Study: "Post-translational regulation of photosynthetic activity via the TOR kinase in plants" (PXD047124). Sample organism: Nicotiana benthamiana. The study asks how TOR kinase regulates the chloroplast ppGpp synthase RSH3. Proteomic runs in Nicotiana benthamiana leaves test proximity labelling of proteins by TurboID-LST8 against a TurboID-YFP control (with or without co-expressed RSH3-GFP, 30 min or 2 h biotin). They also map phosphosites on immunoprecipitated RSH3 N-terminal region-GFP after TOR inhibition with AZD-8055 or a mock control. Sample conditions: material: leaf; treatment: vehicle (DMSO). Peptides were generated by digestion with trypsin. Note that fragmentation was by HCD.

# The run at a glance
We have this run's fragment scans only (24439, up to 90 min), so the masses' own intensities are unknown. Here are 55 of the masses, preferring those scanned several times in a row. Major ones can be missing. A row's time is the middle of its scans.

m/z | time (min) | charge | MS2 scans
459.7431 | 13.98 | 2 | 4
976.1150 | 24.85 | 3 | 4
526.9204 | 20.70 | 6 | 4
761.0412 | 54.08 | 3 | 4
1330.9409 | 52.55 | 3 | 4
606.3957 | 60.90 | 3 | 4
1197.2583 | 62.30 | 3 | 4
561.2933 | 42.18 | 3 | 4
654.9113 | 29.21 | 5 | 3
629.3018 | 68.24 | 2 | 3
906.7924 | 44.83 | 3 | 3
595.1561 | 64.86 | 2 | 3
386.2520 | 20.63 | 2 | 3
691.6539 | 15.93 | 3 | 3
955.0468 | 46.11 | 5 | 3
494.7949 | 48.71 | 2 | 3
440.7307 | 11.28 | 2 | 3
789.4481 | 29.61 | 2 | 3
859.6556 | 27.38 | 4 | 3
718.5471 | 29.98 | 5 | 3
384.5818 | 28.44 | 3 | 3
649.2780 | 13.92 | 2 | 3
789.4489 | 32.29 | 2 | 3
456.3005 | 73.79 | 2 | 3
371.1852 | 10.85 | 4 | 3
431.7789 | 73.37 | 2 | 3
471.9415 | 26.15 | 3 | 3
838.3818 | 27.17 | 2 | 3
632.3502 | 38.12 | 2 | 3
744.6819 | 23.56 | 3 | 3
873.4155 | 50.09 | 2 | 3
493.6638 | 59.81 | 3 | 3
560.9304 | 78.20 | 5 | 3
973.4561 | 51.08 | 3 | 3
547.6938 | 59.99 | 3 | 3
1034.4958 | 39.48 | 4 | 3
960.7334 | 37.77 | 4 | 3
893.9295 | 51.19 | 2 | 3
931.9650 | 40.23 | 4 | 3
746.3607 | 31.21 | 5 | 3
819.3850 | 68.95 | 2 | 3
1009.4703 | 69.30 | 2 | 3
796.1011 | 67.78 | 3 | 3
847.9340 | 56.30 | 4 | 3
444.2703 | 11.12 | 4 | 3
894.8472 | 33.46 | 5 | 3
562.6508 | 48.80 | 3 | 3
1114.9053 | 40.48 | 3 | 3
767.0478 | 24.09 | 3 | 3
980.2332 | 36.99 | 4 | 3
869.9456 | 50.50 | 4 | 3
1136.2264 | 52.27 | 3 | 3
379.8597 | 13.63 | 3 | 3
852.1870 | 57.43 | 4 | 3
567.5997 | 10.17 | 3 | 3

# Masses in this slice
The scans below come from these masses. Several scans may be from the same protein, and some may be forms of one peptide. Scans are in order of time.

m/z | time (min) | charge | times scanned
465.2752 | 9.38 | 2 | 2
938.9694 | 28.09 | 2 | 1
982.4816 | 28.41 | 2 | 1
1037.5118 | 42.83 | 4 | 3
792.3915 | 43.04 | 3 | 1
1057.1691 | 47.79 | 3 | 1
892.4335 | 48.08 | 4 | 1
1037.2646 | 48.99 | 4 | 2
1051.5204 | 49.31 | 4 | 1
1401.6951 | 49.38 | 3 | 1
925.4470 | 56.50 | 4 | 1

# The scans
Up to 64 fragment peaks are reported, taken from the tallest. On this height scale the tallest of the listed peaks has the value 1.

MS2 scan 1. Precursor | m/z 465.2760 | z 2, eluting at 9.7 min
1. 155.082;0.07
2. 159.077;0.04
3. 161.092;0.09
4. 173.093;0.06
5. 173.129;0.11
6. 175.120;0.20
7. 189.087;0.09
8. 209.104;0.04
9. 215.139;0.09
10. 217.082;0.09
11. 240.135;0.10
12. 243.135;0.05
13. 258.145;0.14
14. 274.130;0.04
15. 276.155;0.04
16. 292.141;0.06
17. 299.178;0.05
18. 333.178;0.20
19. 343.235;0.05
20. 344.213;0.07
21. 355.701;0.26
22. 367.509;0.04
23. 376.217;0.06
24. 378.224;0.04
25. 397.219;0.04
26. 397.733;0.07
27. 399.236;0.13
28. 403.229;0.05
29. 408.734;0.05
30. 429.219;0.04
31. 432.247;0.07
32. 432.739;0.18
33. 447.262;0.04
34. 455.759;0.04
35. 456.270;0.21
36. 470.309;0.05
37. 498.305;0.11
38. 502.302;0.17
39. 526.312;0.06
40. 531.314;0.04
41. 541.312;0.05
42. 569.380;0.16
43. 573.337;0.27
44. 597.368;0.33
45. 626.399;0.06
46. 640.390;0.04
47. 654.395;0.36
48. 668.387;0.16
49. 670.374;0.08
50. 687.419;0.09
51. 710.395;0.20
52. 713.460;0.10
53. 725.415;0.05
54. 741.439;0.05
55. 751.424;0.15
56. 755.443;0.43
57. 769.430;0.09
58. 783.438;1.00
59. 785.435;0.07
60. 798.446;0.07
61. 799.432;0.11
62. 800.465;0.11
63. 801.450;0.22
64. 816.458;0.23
Ion assignments: y2 +EK at 276.155, y3 +G at 333.178, y4 +V at 432.247, y5 +V at 531.314, y6 +R at 687.419, y6++ at 344.213, y7 +E at 816.458, y7++ at 408.734, b2 +IE at 243.135, b3 +R at 399.236, b4 +V at 498.305, b5 +V at 597.368, b6 +G at 654.395, b7 +E at 783.438, y2-H2O at 258.145, y7-H2O at 798.446, y7-NH3 at 799.432, a2 at 215.139, a4 at 470.309, a5 at 569.380, a6 at 626.399, a7 at 755.443, precursor-H2O++ at 456.270
Top candidate: IERVVGEK (prob. 99%)
From: Ribulose bisphosphate carboxylase large chain (rbcL, Q3C1J4, Nicotiana sylvestris)
Probably mixed in: AM[Oxidation]HAVIDR, charge 2, m/z 464.74; its peaks: y1 at 175.120, y3 at 403.229, y4 at 502.302, y5 at 573.337, y6 at 710.395

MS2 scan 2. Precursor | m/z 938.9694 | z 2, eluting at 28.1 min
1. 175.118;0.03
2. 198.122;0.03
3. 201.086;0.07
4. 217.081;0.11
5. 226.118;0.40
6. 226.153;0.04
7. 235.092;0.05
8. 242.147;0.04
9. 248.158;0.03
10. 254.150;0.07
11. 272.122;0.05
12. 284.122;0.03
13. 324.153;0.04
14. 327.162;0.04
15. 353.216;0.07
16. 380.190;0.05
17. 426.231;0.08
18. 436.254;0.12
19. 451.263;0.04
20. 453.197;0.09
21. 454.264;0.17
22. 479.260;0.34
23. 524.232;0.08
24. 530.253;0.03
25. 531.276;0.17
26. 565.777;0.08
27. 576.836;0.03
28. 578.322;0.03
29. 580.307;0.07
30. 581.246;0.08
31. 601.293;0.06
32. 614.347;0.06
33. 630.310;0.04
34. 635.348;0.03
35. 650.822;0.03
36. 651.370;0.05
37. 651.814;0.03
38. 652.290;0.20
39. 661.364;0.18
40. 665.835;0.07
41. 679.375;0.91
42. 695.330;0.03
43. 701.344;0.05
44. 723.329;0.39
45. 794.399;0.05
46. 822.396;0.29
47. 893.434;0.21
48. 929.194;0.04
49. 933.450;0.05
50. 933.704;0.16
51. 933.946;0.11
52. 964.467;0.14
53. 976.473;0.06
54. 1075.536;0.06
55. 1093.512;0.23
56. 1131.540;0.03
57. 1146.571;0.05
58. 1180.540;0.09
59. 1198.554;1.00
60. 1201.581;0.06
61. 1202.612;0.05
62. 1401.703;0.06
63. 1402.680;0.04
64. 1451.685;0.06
Ion assignments: y2 +ES at 235.092, y13 at 1198.554, y16 +PGV at 1451.685, b4 at 426.231, b6 +PG at 580.307, b7 +V at 679.375, b12 at 1202.612, b15 +GAA at 1401.703, y2-H2O at 217.081, y13-H2O at 1180.540, b7-H2O at 661.364, AAV internal at 242.147, PGV internal at 254.150, AAE internal at 272.122, PPE internal at 324.153, PQPG internal at 380.190, PPEE internal at 453.197, PQPGV internal at 479.260, PPEEA internal at 524.232
Top candidate: VTPQPGVPPEEAGAAVAAES (prob. 90%)
From: Ribulose bisphosphate carboxylase large chain (rbcL, Q3C1J4, Nicotiana sylvestris)

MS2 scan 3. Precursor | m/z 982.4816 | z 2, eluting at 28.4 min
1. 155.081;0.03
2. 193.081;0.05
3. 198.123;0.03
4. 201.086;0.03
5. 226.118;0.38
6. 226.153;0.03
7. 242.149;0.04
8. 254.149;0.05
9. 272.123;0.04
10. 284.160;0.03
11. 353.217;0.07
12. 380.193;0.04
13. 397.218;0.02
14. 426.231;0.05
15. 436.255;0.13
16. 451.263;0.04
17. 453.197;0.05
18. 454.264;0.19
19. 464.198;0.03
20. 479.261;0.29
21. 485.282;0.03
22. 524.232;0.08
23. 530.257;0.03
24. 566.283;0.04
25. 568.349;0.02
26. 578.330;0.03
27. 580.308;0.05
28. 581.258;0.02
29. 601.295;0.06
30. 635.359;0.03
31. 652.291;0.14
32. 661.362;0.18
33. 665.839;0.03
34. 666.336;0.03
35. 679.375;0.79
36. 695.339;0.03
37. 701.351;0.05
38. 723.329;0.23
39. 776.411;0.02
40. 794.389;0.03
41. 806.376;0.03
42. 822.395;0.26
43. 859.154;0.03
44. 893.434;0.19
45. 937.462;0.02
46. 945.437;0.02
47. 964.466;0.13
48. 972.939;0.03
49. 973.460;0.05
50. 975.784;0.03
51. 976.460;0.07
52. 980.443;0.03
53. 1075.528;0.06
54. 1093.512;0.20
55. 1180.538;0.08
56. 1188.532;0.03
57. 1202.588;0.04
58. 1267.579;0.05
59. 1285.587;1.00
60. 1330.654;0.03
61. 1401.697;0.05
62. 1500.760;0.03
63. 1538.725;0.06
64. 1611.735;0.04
Relative to scan 2, this peptide measures about 87.02 Da heavier. Shared peaks include that scan's b4, b6, b7, b12 and b15. Moved by the same mass: scan 2's y13 to 1285.587 (y14 here), y16 to 1538.725 (y17 here).
Ion assignments: y2 +SS at 193.081, y5 +AAE at 464.198, y13 at 1188.532, y14 +P at 1285.587, y17 +PGV at 1538.725, b4 at 426.231, b6 +PG at 580.308, b7 +V at 679.375, b12 at 1202.588, b14 +GA at 1330.654, b15 +A at 1401.697, b16 +V at 1500.760, y14-H2O at 1267.579, b7-H2O at 661.362, PG internal at 155.081, PQ-CO internal at 198.123, EA internal at 201.086, PQ internal at 226.118, AAV internal at 242.149, PGV internal at 254.149, AAE internal at 272.123, PQPG internal at 380.193, PPEE internal at 453.197, PQPGV internal at 479.261, PPEEA internal at 524.232, PPEEAG internal at 581.258
Top candidate: VTPQPGVPPEEAGAAVAAESS (prob. 90%)
From: Ribulose bisphosphate carboxylase large chain (rbcL, Q3C1J4, Nicotiana sylvestris)

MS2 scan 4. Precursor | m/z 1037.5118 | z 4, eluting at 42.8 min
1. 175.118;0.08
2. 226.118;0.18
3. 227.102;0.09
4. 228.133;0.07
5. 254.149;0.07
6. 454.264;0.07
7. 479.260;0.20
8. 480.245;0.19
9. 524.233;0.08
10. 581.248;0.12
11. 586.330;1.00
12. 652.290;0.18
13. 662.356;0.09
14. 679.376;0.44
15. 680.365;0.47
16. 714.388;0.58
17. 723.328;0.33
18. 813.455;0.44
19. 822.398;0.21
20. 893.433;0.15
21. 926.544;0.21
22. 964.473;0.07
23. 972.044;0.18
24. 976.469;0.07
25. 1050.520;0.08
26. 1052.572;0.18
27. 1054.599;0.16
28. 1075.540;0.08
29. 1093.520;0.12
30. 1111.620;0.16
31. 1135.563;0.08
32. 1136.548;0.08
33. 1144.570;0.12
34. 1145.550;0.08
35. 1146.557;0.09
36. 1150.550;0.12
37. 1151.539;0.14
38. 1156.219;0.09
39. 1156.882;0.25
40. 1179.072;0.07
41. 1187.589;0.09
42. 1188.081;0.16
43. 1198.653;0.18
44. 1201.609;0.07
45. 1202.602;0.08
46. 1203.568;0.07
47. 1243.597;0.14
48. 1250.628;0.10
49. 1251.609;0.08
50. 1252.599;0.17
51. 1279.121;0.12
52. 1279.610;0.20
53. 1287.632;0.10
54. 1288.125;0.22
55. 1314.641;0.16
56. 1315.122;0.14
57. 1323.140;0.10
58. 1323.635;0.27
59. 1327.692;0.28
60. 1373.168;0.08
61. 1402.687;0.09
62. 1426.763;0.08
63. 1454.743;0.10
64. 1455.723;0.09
Ion assignments: y9 at 1052.572, y18++ at 1050.520, y20++ +ST at 1144.570, y21++ +S at 1188.081, y22++ +E at 1252.599, y23++ +A at 1288.125, y24++ +A at 1323.635, y25++ +V at 1373.168, b7 at 679.376, b12 at 1202.602, y11-H2O at 1250.628, y11-NH3 at 1251.609, y20-H2O++ at 1135.563, y21-H2O++ at 1179.072, y22-H2O++ at 1243.597, y23-H2O++ at 1279.121, y23-NH3++ at 1279.610, y24-H2O++ at 1314.641, y24-NH3++ at 1315.122, b7-NH3 at 662.356, PGV internal at 254.149, PQPGV internal at 479.260, PPEEA internal at 524.233
Top candidate: VTPQPGVPPEEAGAAVAAESSTGTWTTVWTDGLTSLDRYK as its M+1 isotope (prob. 75%); else VTPQ[Deamidated]PGVPPEEAGAAVAAESSTGTWTTVWTDGLTSLDRYK (prob. 10%)
From: Ribulose bisphosphate carboxylase large chain (rbcL, Q3C1J4, Nicotiana sylvestris)

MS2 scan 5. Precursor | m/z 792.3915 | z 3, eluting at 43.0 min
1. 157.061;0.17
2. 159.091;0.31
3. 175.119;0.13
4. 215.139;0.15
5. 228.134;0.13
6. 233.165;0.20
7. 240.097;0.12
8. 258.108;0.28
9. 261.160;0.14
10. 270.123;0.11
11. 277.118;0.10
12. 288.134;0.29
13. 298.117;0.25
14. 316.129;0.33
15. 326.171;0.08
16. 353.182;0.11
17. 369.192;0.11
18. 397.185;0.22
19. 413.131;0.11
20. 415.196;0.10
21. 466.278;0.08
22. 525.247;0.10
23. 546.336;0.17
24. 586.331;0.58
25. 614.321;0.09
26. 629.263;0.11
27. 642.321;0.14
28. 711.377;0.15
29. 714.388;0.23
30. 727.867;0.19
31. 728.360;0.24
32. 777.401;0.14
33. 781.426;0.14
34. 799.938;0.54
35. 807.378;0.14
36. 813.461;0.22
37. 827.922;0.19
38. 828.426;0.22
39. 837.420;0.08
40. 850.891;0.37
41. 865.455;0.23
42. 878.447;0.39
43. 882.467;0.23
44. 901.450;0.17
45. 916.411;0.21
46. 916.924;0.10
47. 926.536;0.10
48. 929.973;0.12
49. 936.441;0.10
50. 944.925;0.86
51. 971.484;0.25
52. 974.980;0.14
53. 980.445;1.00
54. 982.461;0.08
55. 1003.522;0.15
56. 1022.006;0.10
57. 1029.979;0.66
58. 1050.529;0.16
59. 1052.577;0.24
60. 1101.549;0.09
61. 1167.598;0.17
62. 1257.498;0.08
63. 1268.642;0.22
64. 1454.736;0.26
Ion assignments: y3 +RYK at 466.278, y6 +SLD at 781.426, y7 +T at 882.467, y9 +GL at 1052.577, y10 +D at 1167.598, y11 +T at 1268.642, y12 +W at 1454.736, y12++ at 727.867, y13++ +V at 777.401, y14++ +T at 827.922, y15++ +T at 878.447, y16++ +W at 971.484, y17++ +T at 1022.006, y18++ +G at 1050.529, y7-NH3 at 865.455, b2-H2O at 157.061, b3-H2O at 258.108, imm W at 159.091, y14++ isotope at 828.426
Top candidate: SSTGTWTTVWTDGLTSLDRYK (prob. 99%)
From: Ribulose bisphosphate carboxylase large chain (rbcL, Q3C1J4, Nicotiana sylvestris)

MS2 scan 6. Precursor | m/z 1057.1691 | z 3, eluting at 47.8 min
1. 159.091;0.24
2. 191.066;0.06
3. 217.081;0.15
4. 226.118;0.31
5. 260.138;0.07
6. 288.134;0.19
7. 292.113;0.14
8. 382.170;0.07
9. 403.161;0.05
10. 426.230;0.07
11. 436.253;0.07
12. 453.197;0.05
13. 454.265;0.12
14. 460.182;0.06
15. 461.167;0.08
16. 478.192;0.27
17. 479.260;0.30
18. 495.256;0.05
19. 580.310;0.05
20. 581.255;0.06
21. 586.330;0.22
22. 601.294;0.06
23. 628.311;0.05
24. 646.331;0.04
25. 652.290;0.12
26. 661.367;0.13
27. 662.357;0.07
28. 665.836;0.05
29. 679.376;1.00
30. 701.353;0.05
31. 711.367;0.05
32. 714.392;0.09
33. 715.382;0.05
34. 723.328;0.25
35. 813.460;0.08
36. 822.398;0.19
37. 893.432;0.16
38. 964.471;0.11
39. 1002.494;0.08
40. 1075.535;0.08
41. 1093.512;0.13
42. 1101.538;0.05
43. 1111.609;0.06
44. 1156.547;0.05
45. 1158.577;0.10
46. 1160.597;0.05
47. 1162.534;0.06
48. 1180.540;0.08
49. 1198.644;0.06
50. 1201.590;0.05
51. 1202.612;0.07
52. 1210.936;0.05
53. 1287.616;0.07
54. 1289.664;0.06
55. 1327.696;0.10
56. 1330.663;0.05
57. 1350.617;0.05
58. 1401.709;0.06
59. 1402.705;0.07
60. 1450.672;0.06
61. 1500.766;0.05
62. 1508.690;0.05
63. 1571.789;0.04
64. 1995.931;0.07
Relative to scan 3, this peptide measures about 1205.54 Da heavier. The peaks in common include scan 3's b4, b6, b7, b12, b14, b15 and b16.
Ion assignments: y2 +DG at 191.066, y3 +T at 292.113, y4 +W at 478.192, b4 at 426.230, b6 +PG at 580.310, b7 +V at 679.376, b12 at 1202.612, b14 +GA at 1330.663, b15 +A at 1401.709, b16 +V at 1500.766, b17 +A at 1571.789, y4-H2O at 460.182, b7-H2O at 661.367, b7-NH3 at 662.357, WTD internal at 403.161, PPEE internal at 453.197, PQPGV internal at 479.260, PPEEAG internal at 581.255, imm W at 159.091, b15 isotope at 1402.705
Top candidate: VTPQPGVPPEEAGAAVAAESSTGTWTTVWTDG (prob. 90%)
From: Ribulose bisphosphate carboxylase large chain (rbcL, Q3C1J4, Nicotiana sylvestris)

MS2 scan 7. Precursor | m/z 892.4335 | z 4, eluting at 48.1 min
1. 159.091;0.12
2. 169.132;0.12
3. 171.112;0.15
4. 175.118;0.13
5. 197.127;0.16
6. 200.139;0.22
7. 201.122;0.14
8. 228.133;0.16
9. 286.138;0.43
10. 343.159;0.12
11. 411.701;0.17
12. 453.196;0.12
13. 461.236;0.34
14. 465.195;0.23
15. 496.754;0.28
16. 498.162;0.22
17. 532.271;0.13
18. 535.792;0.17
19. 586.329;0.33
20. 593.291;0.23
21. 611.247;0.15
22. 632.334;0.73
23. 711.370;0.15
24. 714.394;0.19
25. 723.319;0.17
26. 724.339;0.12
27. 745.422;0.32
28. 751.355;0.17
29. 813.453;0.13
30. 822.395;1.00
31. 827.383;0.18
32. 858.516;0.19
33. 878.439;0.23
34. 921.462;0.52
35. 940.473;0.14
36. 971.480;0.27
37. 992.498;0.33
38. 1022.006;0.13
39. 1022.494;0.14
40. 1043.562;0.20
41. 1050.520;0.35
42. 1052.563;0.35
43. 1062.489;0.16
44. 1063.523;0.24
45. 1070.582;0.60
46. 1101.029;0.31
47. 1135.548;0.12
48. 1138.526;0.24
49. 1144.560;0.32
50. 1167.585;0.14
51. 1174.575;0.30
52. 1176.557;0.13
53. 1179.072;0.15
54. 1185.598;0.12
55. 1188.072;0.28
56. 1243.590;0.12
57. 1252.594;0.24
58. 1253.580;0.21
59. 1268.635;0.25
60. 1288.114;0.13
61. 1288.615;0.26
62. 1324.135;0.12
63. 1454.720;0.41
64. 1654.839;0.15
Against scan 5, this peptide measures about 1191.55 Da heavier. Recurring here: scan 5's y9, y10, y11, y12, y15++, y16++, y17++ and y18++.
Ion assignments: y9 at 1052.563, y10 +D at 1167.585, y11 +T at 1268.635, y12 +W at 1454.720, y14 +TV at 1654.839, y15++ +T at 878.439, y16++ +W at 971.480, y17++ +T at 1022.006, y18++ +G at 1050.520, y19++ +T at 1101.029, y20++ +S at 1144.560, y21++ +S at 1188.072, y22++ +E at 1252.594, y23++ +A at 1288.114, b2 +VP at 197.127, b8 at 751.355, b9 +A at 822.395, b10 +V at 921.462, b11 +A at 992.498, b12 +A at 1063.523, y20-H2O++ at 1135.548, y21-H2O++ at 1179.072, y22-H2O++ at 1243.590, b13-H2O at 1174.575, a2 at 169.132, AV internal at 171.112, TV internal at 201.122, DGL internal at 286.138, PPEE internal at 453.196, imm W at 159.091, y23++ isotope at 1288.615
Top candidate: VPPEEAGAAVAAESSTGTWTTVWTDGLTSLDRYK (prob. 98%)
From: Ribulose bisphosphate carboxylase large chain (rbcL, Q3C1J4, Nicotiana sylvestris)

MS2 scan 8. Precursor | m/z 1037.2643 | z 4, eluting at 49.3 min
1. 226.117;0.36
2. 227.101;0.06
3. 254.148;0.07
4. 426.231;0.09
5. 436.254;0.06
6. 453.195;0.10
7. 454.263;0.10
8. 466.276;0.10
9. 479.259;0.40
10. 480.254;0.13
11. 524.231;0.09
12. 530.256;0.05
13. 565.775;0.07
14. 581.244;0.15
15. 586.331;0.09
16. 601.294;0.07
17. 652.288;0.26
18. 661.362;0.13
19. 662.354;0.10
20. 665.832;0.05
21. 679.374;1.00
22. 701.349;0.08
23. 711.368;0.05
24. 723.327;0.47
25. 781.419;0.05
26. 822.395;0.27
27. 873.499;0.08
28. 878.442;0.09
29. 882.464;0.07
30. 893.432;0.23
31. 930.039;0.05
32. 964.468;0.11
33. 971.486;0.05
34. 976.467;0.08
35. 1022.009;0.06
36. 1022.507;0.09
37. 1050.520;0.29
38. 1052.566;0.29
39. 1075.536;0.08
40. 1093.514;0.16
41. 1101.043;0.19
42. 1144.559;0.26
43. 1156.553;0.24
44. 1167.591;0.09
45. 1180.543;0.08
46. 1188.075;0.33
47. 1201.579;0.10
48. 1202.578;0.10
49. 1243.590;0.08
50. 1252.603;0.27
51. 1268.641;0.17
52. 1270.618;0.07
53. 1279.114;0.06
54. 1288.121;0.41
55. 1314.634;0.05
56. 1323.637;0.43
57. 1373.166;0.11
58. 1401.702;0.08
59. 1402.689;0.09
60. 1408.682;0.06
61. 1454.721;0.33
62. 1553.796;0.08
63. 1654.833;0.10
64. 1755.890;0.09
Against scan 7, the neutral mass is about 579.32 Da heavier. Shared peaks include that scan's y16++, y17++, y18++, y19++, y20++, y21++, y22++ and y23++. Shifted by that mass: that scan's b9 to 1401.702 (b15 here).
Ion assignments: y3 +RYK at 466.276, y6 +SLD at 781.419, y7 +T at 882.464, y9 +GL at 1052.566, y10 +D at 1167.591, y11 +T at 1268.641, y12 +W at 1454.721, y13 +V at 1553.796, y14 +T at 1654.833, y15 +T at 1755.890, y15++ at 878.442, y16++ +W at 971.486, y17++ +T at 1022.009, y18++ +G at 1050.520, y19++ +T at 1101.043, y20++ +S at 1144.559, y21++ +S at 1188.075, y22++ +E at 1252.603, y23++ +A at 1288.121, y24++ +A at 1323.637, y25++ +V at 1373.166, y26++ +A at 1408.682, y33+++ at 1156.553, b4 at 426.231, b7 +PGV at 679.374, b15 at 1401.702, y22-H2O++ at 1243.590, y23-H2O++ at 1279.114, y24-H2O++ at 1314.634, b7-H2O at 661.362, b7-NH3 at 662.354, PQ internal at 226.117, PE internal at 227.101, PGV internal at 254.148, PPEE internal at 453.195, PQPGV internal at 479.259, PPEEA internal at 524.231, y17++ isotope at 1022.507
Top candidate: VTPQPGVPPEEAGAAVAAESSTGTWTTVWTDGLTSLDRYK (prob. 99%)
From: Ribulose bisphosphate carboxylase large chain (rbcL, Q3C1J4, Nicotiana sylvestris)

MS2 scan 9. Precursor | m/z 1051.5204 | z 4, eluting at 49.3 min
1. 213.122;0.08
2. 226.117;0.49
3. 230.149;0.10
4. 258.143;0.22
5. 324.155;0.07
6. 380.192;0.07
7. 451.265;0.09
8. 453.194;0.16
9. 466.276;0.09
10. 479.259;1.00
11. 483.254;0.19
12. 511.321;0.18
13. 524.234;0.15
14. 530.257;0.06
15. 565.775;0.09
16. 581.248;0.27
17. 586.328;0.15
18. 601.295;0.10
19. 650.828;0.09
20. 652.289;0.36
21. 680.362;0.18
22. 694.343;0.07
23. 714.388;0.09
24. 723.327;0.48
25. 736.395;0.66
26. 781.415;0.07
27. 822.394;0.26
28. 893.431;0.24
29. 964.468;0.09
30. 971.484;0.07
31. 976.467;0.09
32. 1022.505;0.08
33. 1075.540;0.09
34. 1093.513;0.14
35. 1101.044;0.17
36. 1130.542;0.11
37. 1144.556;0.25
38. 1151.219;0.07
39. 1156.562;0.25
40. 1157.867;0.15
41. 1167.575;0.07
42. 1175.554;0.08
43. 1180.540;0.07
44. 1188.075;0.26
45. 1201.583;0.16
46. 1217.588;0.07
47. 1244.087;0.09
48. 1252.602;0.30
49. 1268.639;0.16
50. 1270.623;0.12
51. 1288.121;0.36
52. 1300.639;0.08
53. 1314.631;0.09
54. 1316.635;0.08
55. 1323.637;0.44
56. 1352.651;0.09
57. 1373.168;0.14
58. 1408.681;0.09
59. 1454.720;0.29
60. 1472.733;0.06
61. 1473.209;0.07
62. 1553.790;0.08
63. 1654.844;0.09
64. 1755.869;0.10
Compared with scan 8, the neutral mass is about 57.02 Da heavier. Shared peaks include that scan's y20++, y21++, y22++, y23++, y24++, y25++, y26++ and y33+++. Shifted by that mass: scan 8's b4 to 483.254, b7 to 736.395.
Ion assignments: y3 +RYK at 466.276, y6 +SLD at 781.415, y11 at 1268.639, y12 +W at 1454.720, y13 +V at 1553.790, y14 +T at 1654.844, y15 +T at 1755.869, y16++ +W at 971.484, y19++ +TGT at 1101.044, y20++ +S at 1144.556, y21++ +S at 1188.075, y22++ +E at 1252.602, y23++ +A at 1288.121, y24++ +A at 1323.637, y25++ +V at 1373.168, y26++ +A at 1408.681, y28++ +GA at 1472.733, y33+++ at 1156.562, b2 +[Carbamidomethyl]-VT at 258.143, b4 +PQ at 483.254, b7 +PGV at 736.395, b13 at 1316.635, y22-NH3++ at 1244.087, y24-H2O++ at 1314.631, a2 at 230.149, PQ internal at 226.117, PPE internal at 324.155, PQPG internal at 380.192, PPEE internal at 453.194, PQPGV internal at 479.259, PPEEA internal at 524.234
Top candidate: [Carbamidomethyl]-VTPQPGVPPEEAGAAVAAESSTGTWTTVWTDGLTSLDRYK (prob. 70%)
From: Ribulose bisphosphate carboxylase large chain (rbcL, Q3C1J4, Nicotiana sylvestris), if the peptide is right

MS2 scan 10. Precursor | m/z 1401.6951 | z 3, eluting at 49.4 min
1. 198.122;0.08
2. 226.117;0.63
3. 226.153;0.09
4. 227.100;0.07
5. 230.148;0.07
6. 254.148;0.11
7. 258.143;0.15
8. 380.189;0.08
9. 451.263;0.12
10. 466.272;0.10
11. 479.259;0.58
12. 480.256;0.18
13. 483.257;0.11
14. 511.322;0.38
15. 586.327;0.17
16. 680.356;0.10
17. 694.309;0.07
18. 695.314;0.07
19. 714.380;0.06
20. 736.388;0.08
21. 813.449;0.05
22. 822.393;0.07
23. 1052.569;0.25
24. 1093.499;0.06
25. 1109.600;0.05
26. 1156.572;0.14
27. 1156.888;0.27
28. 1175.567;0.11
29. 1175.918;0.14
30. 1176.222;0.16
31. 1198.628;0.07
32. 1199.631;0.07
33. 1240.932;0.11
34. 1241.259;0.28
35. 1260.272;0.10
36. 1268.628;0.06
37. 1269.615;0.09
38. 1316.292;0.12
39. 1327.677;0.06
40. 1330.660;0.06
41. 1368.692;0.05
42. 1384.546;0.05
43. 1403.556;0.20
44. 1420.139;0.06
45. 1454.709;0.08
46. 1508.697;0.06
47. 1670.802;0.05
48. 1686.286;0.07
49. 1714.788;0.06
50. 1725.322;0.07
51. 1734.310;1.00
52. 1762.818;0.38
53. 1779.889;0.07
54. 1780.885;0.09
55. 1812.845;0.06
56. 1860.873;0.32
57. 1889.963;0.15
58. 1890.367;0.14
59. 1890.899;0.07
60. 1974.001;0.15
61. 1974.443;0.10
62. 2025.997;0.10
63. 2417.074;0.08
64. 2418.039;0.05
Ion assignments: y3 +RYK at 466.272, y9 at 1052.569, y11 +TD at 1268.628, y12 +W at 1454.709, y33++ at 1734.310, y36++ +PGV at 1860.873, b2 +[Carbamidomethyl]-VT at 258.143, b4 +PQ at 483.257, b7 +PGV at 736.388, y17-NH3 at 2025.997, y33-H2O++ at 1725.322, a2 at 230.148, PGV internal at 254.148, PQPG internal at 380.189, PQPGV internal at 479.259
Top candidate: [Carbamidomethyl]-VTPQPGVPPEEAGAAVAAESSTGTWTTVWTDGLTSLDRYK (prob. 30%)
From: Ribulose bisphosphate carboxylase large chain (rbcL, Q3C1J4, Nicotiana sylvestris), if the peptide is right

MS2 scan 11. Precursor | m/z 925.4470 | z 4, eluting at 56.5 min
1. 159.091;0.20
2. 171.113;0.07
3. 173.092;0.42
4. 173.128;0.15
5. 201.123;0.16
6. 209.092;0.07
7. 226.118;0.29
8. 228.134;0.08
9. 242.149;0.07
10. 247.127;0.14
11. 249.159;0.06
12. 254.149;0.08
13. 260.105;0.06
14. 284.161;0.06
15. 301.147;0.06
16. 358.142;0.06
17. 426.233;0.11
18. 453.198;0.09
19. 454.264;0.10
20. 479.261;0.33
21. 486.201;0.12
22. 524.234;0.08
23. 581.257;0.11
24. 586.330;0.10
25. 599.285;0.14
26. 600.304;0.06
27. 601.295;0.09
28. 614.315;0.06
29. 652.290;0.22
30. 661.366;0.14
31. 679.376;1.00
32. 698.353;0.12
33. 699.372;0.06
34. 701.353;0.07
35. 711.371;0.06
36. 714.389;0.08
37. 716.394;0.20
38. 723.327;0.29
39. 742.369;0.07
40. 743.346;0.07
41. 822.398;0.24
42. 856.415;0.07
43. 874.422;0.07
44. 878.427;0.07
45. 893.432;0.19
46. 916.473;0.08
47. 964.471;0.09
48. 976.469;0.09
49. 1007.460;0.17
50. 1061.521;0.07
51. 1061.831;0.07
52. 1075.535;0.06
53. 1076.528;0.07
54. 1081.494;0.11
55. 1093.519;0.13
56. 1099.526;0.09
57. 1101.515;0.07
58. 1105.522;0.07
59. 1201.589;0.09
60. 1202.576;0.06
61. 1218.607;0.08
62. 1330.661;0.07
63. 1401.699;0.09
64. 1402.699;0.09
Compared with scan 8, this peptide measures about 447.27 Da lighter. Shared peaks include scan 8's b4, b7 and b15. Shifted by that mass: scan 8's y12 to 1007.460 (y9 here).
Ion assignments: y2 +LD at 247.127, y9 at 1007.460, b2 +VT at 201.123, b4 +PQ at 426.233, b7 +PGV at 679.376, b14 at 1330.661, b15 +A at 1401.699, b7-H2O at 661.366, a2 at 173.128, AAV internal at 242.149, PGV internal at 254.149, PPEE internal at 453.198, PQPGV internal at 479.261, PPEEA internal at 524.234, PPEEAG internal at 581.257, imm W at 159.091, b15 isotope at 1402.699
Top candidate: VTPQPGVPPEEAGAAVAAESSTGTWTTVWTDGLTSLD (prob. 60%)
From: Ribulose bisphosphate carboxylase large chain (rbcL, Q3C1J4, Nicotiana sylvestris), if the peptide is right

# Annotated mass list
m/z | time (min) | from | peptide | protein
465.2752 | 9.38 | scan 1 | IERVVGEK | rbcL
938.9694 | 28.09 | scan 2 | VTPQPGVPPEEAGAAVAAES | rbcL
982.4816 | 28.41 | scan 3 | VTPQPGVPPEEAGAAVAAESS | rbcL
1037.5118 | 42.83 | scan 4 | VTPQPGVPPEEAGAAVAAESSTGTWTTVWTDGLTSLDRYK as its M+1 isotope (uncertain) | rbcL
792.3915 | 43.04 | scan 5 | SSTGTWTTVWTDGLTSLDRYK | rbcL
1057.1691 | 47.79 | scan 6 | VTPQPGVPPEEAGAAVAAESSTGTWTTVWTDG | rbcL
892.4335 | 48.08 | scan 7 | VPPEEAGAAVAAESSTGTWTTVWTDGLTSLDRYK | rbcL
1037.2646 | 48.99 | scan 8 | VTPQPGVPPEEAGAAVAAESSTGTWTTVWTDGLTSLDRYK | rbcL
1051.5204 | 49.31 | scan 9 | [Carbamidomethyl]-VTPQPGVPPEEAGAAVAAESSTGTWTTVWTDGLTSLDRYK (uncertain) | rbcL, if the peptide is right
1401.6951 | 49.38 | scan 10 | [Carbamidomethyl]-VTPQPGVPPEEAGAAVAAESSTGTWTTVWTDGLTSLDRYK (only a guess) | rbcL, if the peptide is right
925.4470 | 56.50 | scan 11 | VTPQPGVPPEEAGAAVAAESSTGTWTTVWTDGLTSLD (uncertain) | rbcL, if the peptide is right

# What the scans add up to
- Scans 1, 2, 3, 4, 5, 6, 7 and 8: 7 peptides of Ribulose bisphosphate carboxylase large chain (rbcL, Q3C1J4, Nicotiana sylvestris). These scans cover residues 42-81 and 87-94 of its 477 residues. Scans 9, 10 and 11 may belong here too.